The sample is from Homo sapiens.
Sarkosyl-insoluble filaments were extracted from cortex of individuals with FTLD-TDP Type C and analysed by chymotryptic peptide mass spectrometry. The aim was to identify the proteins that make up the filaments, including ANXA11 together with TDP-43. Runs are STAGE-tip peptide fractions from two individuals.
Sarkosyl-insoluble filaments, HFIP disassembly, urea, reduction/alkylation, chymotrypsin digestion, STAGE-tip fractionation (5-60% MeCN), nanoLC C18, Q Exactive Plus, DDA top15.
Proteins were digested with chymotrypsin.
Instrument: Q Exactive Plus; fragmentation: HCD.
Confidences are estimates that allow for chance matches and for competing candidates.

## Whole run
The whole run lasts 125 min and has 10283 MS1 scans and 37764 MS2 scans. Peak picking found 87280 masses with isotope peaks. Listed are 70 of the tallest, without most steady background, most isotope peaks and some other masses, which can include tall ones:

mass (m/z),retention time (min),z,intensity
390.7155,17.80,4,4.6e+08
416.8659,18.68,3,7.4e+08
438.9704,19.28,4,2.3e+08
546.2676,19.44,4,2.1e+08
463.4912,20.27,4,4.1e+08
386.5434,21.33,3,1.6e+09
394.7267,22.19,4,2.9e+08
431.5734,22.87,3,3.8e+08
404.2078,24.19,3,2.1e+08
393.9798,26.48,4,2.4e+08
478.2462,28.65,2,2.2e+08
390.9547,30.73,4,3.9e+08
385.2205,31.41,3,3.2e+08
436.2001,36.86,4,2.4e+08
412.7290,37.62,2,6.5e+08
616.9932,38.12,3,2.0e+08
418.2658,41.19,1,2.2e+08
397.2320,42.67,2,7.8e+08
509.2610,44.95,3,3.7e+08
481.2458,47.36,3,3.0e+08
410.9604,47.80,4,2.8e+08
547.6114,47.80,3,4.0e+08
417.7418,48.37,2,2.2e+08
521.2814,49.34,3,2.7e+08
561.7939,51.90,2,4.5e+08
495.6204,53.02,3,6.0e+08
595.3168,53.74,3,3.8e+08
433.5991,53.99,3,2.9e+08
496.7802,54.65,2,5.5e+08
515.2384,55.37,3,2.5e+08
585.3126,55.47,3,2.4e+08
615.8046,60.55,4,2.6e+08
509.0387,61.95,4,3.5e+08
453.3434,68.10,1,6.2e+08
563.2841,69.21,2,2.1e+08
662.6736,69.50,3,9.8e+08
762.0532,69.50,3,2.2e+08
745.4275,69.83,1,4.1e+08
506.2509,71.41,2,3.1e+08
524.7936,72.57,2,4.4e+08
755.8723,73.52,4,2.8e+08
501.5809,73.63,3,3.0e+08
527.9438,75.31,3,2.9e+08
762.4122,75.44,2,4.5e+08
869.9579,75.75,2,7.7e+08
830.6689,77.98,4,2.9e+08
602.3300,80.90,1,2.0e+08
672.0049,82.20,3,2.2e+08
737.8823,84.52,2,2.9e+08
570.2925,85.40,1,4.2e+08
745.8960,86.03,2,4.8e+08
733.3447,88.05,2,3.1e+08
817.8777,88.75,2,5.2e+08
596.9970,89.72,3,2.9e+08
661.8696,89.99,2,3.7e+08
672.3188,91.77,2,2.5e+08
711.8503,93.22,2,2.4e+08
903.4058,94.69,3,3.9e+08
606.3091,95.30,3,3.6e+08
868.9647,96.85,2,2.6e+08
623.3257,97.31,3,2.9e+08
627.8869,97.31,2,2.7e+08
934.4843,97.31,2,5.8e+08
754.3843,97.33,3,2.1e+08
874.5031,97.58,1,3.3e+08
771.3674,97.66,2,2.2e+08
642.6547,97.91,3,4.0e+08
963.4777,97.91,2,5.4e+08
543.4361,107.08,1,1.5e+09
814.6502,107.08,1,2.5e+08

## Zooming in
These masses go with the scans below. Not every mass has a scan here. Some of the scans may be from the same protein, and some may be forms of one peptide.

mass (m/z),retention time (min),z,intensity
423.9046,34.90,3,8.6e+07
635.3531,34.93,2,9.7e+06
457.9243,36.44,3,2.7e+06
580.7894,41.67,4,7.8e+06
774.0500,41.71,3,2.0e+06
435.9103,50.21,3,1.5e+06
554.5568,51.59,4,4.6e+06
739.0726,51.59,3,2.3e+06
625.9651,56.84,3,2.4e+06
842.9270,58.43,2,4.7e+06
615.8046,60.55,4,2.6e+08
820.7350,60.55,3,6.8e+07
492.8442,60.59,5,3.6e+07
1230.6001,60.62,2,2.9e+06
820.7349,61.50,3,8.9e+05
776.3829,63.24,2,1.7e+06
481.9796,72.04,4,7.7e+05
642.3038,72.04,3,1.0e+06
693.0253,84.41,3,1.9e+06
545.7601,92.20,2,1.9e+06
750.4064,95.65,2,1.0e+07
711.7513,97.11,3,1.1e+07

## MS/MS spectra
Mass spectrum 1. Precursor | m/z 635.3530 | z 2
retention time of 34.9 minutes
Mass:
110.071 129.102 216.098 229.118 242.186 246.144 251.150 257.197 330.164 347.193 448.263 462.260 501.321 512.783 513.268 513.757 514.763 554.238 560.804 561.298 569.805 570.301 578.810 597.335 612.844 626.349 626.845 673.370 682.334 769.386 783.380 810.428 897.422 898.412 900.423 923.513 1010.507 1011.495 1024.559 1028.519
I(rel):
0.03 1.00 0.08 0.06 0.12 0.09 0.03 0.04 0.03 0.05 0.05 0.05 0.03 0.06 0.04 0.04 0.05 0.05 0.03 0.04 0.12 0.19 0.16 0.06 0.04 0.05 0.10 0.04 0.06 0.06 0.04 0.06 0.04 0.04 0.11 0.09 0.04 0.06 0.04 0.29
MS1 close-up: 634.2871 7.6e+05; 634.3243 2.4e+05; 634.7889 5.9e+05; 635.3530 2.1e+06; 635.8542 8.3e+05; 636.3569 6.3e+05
Proposed peptide: IKKMGDHLTNL
Estimated confidence: 0.99
Assigned peaks: 110.071 [imm(H)], 216.098 [internal TN], 229.118 [y2-NH3], 242.186 [b2], 246.144 [y2], 251.150 [internal HL], 257.197 [internal KK], 330.164 [y3-NH3], 347.193 [y3], 462.260 [b8^2], 501.321 [b4], 512.783 [b9^2], 514.763 [y9^2], 560.804 [b10-H2O^2], 569.805 [b10^2], 570.301 [y10-NH3^2], 578.810 [y10^2], 597.335 [y5], 626.349 [prec-H2O^2], 626.845 [prec-NH3^2], 673.370 [b6], 769.386 [y7], 810.428 [b7], 900.423 [y8], 923.513 [b8], 1010.507 [y9-H2O], 1011.495 [y9-NH3], 1024.559 [b9], 1028.519 [y9]

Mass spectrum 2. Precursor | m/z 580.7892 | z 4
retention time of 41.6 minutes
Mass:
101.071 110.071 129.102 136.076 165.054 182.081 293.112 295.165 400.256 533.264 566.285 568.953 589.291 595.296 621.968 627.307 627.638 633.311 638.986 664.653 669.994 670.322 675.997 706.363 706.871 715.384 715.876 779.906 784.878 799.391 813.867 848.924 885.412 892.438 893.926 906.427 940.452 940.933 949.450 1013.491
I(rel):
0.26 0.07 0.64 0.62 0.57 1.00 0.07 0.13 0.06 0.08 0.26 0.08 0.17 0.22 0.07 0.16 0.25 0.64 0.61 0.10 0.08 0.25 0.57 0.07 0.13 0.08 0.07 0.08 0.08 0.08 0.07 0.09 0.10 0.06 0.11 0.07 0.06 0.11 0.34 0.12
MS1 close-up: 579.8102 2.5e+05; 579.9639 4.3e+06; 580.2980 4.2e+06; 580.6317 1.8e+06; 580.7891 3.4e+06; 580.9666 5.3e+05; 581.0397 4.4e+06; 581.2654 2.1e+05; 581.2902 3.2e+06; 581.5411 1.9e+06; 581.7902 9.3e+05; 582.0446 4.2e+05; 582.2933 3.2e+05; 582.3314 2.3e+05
Proposed peptide: KSAIGEGMTRKDHADVSNQLY
Estimated confidence: 0.90
Assigned peaks: 101.071 [imm(Q)], 110.071 [imm(H)], 136.076 [imm(Y)], 182.081 [y1], 295.165 [y2], 400.256 [b4], 533.264 [b15^3], 566.285 [b16^3], 595.296 [b17^3], 633.311 [b18^3], 675.997 [b19^3], 706.363 [b13^2], 799.391 [b15^2], 848.924 [b16^2], 892.438 [b17^2], 940.452 [b18-H2O^2], 1013.491 [b19^2]

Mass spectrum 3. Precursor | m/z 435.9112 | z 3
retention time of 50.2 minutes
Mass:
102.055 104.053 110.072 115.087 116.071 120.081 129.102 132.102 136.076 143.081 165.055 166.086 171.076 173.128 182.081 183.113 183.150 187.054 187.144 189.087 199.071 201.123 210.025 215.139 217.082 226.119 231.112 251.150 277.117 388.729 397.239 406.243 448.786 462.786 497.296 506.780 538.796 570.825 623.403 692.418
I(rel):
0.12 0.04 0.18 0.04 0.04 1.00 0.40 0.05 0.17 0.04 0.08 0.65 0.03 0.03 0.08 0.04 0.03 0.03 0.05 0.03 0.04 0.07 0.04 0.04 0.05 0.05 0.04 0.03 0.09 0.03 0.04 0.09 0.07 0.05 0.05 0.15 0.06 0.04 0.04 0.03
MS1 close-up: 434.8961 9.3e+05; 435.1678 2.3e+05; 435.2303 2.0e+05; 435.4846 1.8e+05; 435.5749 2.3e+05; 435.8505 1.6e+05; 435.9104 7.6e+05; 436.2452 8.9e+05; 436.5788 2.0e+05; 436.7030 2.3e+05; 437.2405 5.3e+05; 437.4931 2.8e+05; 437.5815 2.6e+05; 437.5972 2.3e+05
Proposed peptide: KRIPQSTLSEF
Estimated confidence: 0.90
Assigned peaks: 102.055 [imm(E)], 120.081 [imm(F)], 166.086 [y1], 171.076 [internal ST-H2O], 173.128 [internal LS-CO], 183.113 [internal LS-H2O], 187.144 [internal TL-CO], 189.087 [internal ST], 199.071 [internal SE-H2O], 201.123 [internal LS], 215.139 [internal TL], 217.082 [internal SE], 226.119 [internal PQ], 277.117 [y2-H2O], 397.239 [b7-H2O^2], 406.243 [b7^2], 462.786 [b8^2], 497.296 [b9-H2O^2], 570.825 [b10^2], 623.403 [b5], 692.418 [b6-H2O]

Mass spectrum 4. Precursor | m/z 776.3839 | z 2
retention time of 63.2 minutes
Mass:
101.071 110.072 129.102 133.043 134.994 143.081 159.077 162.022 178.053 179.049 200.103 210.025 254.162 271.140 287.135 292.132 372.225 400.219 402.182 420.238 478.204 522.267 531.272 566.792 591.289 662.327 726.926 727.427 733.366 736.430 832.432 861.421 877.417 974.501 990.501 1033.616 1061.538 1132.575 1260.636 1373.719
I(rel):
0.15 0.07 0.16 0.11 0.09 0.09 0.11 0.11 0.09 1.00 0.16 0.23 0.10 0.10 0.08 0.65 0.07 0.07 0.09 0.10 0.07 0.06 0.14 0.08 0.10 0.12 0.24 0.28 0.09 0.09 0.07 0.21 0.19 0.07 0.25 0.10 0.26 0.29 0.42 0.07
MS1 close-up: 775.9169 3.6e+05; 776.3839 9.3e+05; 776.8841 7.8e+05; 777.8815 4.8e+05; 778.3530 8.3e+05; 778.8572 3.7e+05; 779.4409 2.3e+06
Proposed peptide: SAAGLPHNEIAAQIC[Carbamidomethyl]
Estimated confidence: 0.99
Assigned peaks: 101.071 [imm(Q)], 110.072 [imm(H)], 133.043 [imm(C(cam))], 143.081 [internal AA], 159.077 [b2], 179.049 [y1], 200.103 [internal AQ], 271.140 [internal AAQ], 287.135 [b4], 292.132 [y2], 372.225 [a5], 400.219 [b5], 402.182 [y3-H2O], 478.204 [internal PHNE], 522.267 [b11-H2O^2], 531.272 [b11^2], 566.792 [b12^2], 591.289 [internal PHNEI], 662.327 [internal PHNEIA], 877.417 [b9], 990.501 [b10], 1061.538 [b11], 1132.575 [b12], 1260.636 [b13], 1373.719 [b14]

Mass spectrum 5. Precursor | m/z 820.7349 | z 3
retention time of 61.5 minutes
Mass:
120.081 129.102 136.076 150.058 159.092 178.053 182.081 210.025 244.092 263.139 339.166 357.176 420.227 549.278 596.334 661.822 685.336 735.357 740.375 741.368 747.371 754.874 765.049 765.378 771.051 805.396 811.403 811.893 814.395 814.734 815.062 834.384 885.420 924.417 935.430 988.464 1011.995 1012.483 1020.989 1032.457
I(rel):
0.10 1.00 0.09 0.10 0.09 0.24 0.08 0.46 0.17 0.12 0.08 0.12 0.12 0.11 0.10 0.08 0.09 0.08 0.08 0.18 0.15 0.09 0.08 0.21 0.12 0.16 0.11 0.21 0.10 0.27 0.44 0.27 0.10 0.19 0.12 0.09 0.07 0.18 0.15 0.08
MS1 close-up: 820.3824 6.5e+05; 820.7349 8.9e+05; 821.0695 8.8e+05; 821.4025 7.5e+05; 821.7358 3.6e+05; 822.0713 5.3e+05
Proposed peptide: QDIKKPAEDEWGKTPDAMKAAM
Estimated confidence: 0.90
Assigned peaks: 150.058 [y1], 159.092 [imm(W)], 244.092 [b2], 339.166 [b3-H2O], 357.176 [b3], 420.227 [y4], 596.334 [b5-NH3], 661.822 [b11-H2O^2], 754.874 [b13-NH3^2], 805.396 [b14-NH3^2], 814.734 [prec-H2O^3], 815.062 [prec-NH3^3], 834.384 [y8], 924.417 [y17^2], 935.430 [y9], 988.464 [y18^2], 1012.483 [b18-NH3^2], 1020.989 [b18^2]

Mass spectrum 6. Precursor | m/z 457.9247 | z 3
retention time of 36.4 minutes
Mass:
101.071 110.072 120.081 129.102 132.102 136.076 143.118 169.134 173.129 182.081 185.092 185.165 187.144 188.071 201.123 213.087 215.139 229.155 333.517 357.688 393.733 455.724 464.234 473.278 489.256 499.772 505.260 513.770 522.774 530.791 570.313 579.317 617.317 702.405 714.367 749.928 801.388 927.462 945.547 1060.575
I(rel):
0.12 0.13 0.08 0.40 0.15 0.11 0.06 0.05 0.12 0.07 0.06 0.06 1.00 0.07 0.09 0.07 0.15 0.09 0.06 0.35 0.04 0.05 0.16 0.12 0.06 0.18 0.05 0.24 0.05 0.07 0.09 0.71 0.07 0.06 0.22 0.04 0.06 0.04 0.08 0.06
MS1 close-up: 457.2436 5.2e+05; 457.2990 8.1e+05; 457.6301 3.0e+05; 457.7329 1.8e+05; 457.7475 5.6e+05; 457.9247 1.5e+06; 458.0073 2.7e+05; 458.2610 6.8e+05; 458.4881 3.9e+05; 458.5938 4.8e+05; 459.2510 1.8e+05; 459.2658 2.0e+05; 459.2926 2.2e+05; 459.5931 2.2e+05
Proposed peptide: TLPDGTKRSGQVL
Estimated confidence: 0.90
Assigned peaks: 101.071 [imm(Q)], 132.102 [y1], 185.092 [internal PD-CO], 187.144 [a2], 213.087 [internal PD], 215.139 [b2], 473.278 [y9^2], 530.791 [y10^2], 570.313 [y11-H2O^2], 579.317 [y11^2], 945.547 [y9], 1060.575 [y10]

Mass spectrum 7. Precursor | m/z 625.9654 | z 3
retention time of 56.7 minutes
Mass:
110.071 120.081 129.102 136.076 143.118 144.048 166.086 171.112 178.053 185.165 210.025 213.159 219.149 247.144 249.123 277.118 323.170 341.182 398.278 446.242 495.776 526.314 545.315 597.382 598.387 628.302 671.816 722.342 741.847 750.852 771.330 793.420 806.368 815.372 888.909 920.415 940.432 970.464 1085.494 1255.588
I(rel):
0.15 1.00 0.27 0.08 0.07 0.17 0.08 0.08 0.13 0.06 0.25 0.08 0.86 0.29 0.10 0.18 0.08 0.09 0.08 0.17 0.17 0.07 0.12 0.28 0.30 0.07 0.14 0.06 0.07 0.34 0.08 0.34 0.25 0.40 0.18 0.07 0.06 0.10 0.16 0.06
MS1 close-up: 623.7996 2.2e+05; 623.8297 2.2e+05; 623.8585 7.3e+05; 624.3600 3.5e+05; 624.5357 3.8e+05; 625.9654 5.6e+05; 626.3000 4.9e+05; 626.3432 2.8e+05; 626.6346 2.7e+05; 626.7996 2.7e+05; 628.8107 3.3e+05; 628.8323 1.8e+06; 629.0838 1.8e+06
Proposed peptide: VFEGTSGIDAKKTSC[Carbamidomethyl]EF
Estimated confidence: 0.99
Assigned peaks: 120.081 [imm(F)], 143.118 [internal GI-CO], 166.086 [y1], 171.112 [internal GI], 219.149 [a2], 247.144 [b2], 277.118 [y2-H2O], 628.302 [y11^2], 671.816 [y12^2], 722.342 [y13^2], 741.847 [y14-H2O^2], 750.852 [y14^2], 771.330 [y6], 806.368 [y15-H2O^2], 815.372 [y15^2], 888.909 [y16^2], 970.464 [y8], 1085.494 [y9], 1255.588 [y11]

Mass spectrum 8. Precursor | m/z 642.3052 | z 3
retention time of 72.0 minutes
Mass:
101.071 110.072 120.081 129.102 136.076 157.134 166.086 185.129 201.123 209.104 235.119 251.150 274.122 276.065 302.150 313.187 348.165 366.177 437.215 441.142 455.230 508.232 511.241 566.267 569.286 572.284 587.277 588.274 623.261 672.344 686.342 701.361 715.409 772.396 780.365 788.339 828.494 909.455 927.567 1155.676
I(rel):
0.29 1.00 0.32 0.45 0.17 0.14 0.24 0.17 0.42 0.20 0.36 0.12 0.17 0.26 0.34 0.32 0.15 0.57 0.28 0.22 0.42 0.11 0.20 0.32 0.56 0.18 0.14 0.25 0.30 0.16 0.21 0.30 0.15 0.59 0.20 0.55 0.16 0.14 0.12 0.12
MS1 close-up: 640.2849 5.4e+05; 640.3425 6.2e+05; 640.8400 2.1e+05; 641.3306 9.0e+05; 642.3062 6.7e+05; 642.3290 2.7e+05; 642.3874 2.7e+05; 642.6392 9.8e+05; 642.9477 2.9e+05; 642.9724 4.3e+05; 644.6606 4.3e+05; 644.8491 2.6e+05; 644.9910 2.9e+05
Proposed peptide: DLHALGSARTDPHLC[Carbamidomethyl]DF
Estimated confidence: 0.90
Assigned peaks: 110.072 [imm(H)], 120.081 [imm(F)], 157.134 [internal AL-CO], 166.086 [y1], 185.129 [internal AL], 201.123 [a2], 209.104 [internal HA], 235.119 [internal PH], 251.150 [internal LH], 274.122 [internal LC[Carbamidomethyl]], 276.065 [internal C[Carbamidomethyl]D], 348.165 [b3-H2O], 366.177 [b3], 437.215 [b4], 441.142 [y3], 508.232 [internal PHLC[Carbamidomethyl]], 566.267 [y15^3], 569.286 [b11^2], 623.261 [internal PHLC[Carbamidomethyl]D], 686.342 [b13^2], 780.365 [y14^2], 788.339 [y6]

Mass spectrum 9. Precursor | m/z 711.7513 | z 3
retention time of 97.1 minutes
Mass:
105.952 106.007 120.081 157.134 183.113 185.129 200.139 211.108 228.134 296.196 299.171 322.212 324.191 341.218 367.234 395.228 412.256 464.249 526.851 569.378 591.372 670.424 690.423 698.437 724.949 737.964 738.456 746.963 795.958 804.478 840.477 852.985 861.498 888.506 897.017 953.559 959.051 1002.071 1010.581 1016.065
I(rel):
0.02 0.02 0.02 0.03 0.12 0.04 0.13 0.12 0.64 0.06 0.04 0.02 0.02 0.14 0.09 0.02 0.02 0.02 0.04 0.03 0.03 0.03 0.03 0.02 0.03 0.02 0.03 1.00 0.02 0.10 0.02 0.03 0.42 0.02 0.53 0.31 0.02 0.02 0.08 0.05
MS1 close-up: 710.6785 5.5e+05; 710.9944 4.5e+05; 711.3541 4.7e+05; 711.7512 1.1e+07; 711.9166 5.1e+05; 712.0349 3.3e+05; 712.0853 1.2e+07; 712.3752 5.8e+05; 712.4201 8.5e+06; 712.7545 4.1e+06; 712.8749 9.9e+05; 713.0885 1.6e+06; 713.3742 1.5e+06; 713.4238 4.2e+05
Proposed peptide: LNLANDPTIERIITPRLAL
Estimated confidence: 0.99
Assigned peaks: 185.129 [y2-H2O], 200.139 [a2], 211.108 [b2-NH3], 228.134 [b2], 299.171 [internal NLA], 324.191 [b3-NH3], 341.218 [b3], 395.228 [b4-NH3], 412.256 [b4], 526.851 [y9^2], 569.378 [y5], 591.372 [y10^2], 670.424 [y6], 698.437 [y12^2], 737.964 [y13-H2O^2], 738.456 [y13-NH3^2], 746.963 [y13^2], 795.958 [y14-NH3^2], 804.478 [y14^2], 852.985 [y15-NH3^2], 861.498 [y15^2], 888.506 [y16-NH3^2], 897.017 [y16^2], 953.559 [y17^2], 1002.071 [y18-NH3^2], 1010.581 [y18^2]

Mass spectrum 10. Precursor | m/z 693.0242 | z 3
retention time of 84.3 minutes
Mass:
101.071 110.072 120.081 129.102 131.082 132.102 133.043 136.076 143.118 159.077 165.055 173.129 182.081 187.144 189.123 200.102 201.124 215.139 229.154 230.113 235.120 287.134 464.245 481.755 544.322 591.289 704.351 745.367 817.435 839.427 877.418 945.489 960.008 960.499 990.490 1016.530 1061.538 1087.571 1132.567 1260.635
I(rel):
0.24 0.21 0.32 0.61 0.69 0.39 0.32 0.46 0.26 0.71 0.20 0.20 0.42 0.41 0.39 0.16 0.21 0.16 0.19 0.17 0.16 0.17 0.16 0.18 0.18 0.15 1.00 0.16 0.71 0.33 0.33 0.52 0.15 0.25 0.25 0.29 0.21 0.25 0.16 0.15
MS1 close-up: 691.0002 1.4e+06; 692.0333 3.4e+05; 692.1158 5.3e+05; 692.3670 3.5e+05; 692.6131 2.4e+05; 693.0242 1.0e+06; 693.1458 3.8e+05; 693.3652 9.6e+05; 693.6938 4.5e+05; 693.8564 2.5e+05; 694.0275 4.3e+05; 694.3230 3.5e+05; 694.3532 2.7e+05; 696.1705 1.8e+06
Relative to scan 4, this peptide measures about 525.30 Da heavier. The peaks in common include scan 4's b2, b4, b9, b10, b11, b12 and b13. Moved by the same mass: that scan's y1 to 704.351 (y6 here), y2 to 817.435 (y7 here).
Proposed peptide: SAAGLPHNEIAAQIC[Carbamidomethyl]RQAGL
Estimated confidence: 0.99
Assigned peaks: 101.071 [imm(Q)], 110.072 [imm(H)], 131.082 [a2], 132.102 [y1], 133.043 [imm(C(cam))], 159.077 [b2], 189.123 [y2], 200.102 [internal AQ], 230.113 [b3], 235.120 [internal PH], 287.134 [b4], 544.322 [y5], 591.289 [internal PHNEI], 704.351 [y6], 817.435 [y7], 839.427 [y15^2], 877.418 [b9], 945.489 [y8], 960.008 [y18^2], 990.490 [b10], 1016.530 [y9], 1061.538 [b11], 1087.571 [y10], 1132.567 [b12], 1260.635 [b13]

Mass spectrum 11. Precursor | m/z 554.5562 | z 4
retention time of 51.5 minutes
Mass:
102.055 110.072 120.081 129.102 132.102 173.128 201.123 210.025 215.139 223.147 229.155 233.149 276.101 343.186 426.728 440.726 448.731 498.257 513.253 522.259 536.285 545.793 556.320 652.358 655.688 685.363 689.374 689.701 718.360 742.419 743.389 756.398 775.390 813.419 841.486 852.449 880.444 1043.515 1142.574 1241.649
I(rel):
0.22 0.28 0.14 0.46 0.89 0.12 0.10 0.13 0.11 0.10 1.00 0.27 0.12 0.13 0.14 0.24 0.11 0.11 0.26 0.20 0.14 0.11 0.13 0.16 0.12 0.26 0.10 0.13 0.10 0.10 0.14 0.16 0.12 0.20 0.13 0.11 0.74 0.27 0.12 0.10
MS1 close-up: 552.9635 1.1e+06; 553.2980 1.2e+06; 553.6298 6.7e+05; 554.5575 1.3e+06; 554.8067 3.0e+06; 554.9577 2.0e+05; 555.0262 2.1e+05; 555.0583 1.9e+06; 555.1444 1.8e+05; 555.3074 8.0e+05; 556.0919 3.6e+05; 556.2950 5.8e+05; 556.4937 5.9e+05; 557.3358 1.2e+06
Proposed peptide: TGRIQEAGTEVVKAKAGAGSATL
Estimated confidence: 0.90
Assigned peaks: 102.055 [imm(E)], 132.102 [y1], 215.139 [y2-H2O], 233.149 [y2], 343.186 [b6^2], 448.731 [b9-H2O^2], 513.253 [b10-H2O^2], 522.259 [b10^2], 556.320 [b5], 685.363 [b6], 756.398 [b7], 813.419 [b8], 1043.515 [b10], 1142.574 [b11], 1241.649 [b12]

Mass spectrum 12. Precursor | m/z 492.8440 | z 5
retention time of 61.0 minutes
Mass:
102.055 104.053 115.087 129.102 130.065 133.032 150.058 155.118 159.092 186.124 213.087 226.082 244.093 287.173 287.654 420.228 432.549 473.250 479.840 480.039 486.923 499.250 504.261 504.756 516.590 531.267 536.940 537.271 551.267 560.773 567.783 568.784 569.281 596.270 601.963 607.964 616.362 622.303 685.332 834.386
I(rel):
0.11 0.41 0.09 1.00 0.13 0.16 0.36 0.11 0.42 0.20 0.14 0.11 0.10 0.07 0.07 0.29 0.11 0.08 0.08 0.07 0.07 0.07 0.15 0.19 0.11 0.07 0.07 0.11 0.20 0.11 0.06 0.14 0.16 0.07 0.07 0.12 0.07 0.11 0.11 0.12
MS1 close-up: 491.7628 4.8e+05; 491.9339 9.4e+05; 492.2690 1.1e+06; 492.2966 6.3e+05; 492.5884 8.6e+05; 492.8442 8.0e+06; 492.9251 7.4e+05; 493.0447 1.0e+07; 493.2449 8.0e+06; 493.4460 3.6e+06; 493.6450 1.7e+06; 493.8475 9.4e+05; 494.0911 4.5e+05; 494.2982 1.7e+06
Same neutral mass as scan 5, in a different charge state. Shared peaks include that scan's b2, y1, y4 and y8.
Proposed peptide: QDIKKPAEDEWGKTPDAMKAAM
Estimated confidence: 0.90
Assigned peaks: 102.055 [imm(E)], 104.053 [imm(M)], 150.058 [y1], 159.092 [imm(W)], 186.124 [internal GK], 213.087 [internal PD], 226.082 [b2-H2O], 244.093 [b2], 287.173 [internal GKT], 420.228 [y4], 473.250 [internal WGKT], 504.261 [b9-H2O^2], 504.756 [b9-NH3^2], 551.267 [y5], 560.773 [y11^2], 568.784 [b10-H2O^2], 569.281 [b10-NH3^2], 622.303 [y6], 834.386 [y8]

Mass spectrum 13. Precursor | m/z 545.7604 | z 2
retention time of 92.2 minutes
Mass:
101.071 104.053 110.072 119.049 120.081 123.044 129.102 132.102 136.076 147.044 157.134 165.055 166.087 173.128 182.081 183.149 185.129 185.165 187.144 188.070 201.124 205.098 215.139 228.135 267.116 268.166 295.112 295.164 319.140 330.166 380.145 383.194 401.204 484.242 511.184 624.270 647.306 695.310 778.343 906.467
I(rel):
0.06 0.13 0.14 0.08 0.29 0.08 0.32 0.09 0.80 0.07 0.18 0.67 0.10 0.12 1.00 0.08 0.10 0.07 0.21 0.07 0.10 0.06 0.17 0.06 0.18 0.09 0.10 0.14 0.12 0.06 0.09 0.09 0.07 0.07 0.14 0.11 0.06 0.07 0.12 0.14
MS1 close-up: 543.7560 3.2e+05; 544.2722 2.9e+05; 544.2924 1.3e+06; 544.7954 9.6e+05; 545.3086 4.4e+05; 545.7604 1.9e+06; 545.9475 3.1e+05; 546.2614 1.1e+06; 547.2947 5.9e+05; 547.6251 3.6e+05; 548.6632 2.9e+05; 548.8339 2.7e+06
Proposed peptide: MYTDLATIY
Estimated confidence: 0.99
Assigned peaks: 104.053 [imm(M)], 136.076 [imm(Y)], 157.134 [internal LA-CO], 182.081 [y1], 185.129 [internal LA], 187.144 [internal TI-CO], 215.139 [internal TI], 267.116 [a2], 295.112 [b2], 295.164 [y2], 330.166 [internal TDL], 380.145 [internal YTD], 401.204 [internal TDLA], 511.184 [b4], 624.270 [b5], 695.310 [b6], 778.343 [b7-H2O]

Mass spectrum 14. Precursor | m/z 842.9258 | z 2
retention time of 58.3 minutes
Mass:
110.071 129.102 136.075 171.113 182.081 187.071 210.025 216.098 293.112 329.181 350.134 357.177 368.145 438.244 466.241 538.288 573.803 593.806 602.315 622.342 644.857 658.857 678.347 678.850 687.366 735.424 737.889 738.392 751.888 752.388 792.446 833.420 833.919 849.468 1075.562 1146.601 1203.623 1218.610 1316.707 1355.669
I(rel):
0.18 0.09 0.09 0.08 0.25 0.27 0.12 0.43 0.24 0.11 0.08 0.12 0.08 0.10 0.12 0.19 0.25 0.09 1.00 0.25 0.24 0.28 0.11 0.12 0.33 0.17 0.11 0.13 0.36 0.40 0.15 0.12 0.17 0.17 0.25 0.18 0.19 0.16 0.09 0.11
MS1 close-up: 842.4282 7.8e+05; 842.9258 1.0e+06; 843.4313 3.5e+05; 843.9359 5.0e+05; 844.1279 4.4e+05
Proposed peptide: TNLHRLGGPEAGLGEY at M+1
Estimated confidence: 0.99
Assigned peaks: 110.071 [imm(H)], 136.075 [imm(Y)], 171.113 [internal LG], 182.081 [y1], 187.071 [internal GE], 216.098 [b2], 293.112 [y2-H2O], 329.181 [b3], 350.134 [y3-H2O], 357.177 [internal GLGE], 368.145 [y3], 438.244 [a4], 466.241 [b4], 538.288 [b10^2], 573.803 [b11^2], 593.806 [b12-NH3^2], 602.315 [b12^2], 622.342 [b5], 658.857 [b13^2], 678.850 [b14-NH3^2], 687.366 [b14^2], 735.424 [b6], 751.888 [b15^2], 752.388 [b15^2 13C], 792.446 [b7], 833.420 [prec-H2O^2], 833.919 [prec-NH3^2], 849.468 [b8], 1075.562 [b10], 1146.601 [b11], 1203.623 [b12], 1218.610 [y12], 1316.707 [b13], 1355.669 [y13]

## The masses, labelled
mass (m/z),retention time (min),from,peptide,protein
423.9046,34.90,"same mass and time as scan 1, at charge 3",IKKMGDHLTNL,FTL
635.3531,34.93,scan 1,IKKMGDHLTNL,FTL
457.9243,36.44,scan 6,TLPDGTKRSGQVL,ATP6V1B2
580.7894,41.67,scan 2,KSAIGEGMTRKDHADVSNQLY,ATP6V1B2
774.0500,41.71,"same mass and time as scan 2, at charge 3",KSAIGEGMTRKDHADVSNQLY,ATP6V1B2
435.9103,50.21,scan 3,KRIPQSTLSEF,ATP6V1B2
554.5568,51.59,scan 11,TGRIQEAGTEVVKAKAGAGSATL,MDH2
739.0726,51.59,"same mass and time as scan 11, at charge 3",TGRIQEAGTEVVKAKAGAGSATL,MDH2
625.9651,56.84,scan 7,VFEGTSGIDAKKTSC[Carbamidomethyl]EF,ATP6V1B2
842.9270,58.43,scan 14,TNLHRLGGPEAGLGEY at M+1,FTL
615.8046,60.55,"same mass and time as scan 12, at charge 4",QDIKKPAEDEWGKTPDAMKAAM,FTL
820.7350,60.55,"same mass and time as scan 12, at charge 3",QDIKKPAEDEWGKTPDAMKAAM,FTL
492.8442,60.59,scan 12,QDIKKPAEDEWGKTPDAMKAAM,FTL
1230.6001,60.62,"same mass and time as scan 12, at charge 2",QDIKKPAEDEWGKTPDAMKAAM,FTL
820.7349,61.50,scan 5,QDIKKPAEDEWGKTPDAMKAAM,FTL
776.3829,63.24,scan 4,SAAGLPHNEIAAQIC[Carbamidomethyl],ATP6V1B2 (or a close relative)
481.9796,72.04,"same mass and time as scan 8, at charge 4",DLHALGSARTDPHLC[Carbamidomethyl]DF,FTL
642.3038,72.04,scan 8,DLHALGSARTDPHLC[Carbamidomethyl]DF,FTL
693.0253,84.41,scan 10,SAAGLPHNEIAAQIC[Carbamidomethyl]RQAGL,ATP6V1B2 (or a close relative)
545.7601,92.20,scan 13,MYTDLATIY,ATP6V1B2 (or a close relative)
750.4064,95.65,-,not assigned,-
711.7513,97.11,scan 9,LNLANDPTIERIITPRLAL,ATP6V1B2 (or a close relative)

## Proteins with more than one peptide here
- Scans 1, 5, 8, 12 and 14: 4 peptides of Ferritin light chain (FTL, P02792). These scans cover residues 80-101, 113-129 and 142-165 of its 175 residues.
- Scans 2, 3, 4, 6, 7, 9, 10 and 13: 8 peptides of V-type proton ATPase subunit B, brain isoform (ATP6V1B2, P21281). These scans cover residues 75-87, 98-114, 193-212, 261-279, 327-335, 403-423 and 493-503 of its 511 residues. 4 of the peptides could also come from a close relative.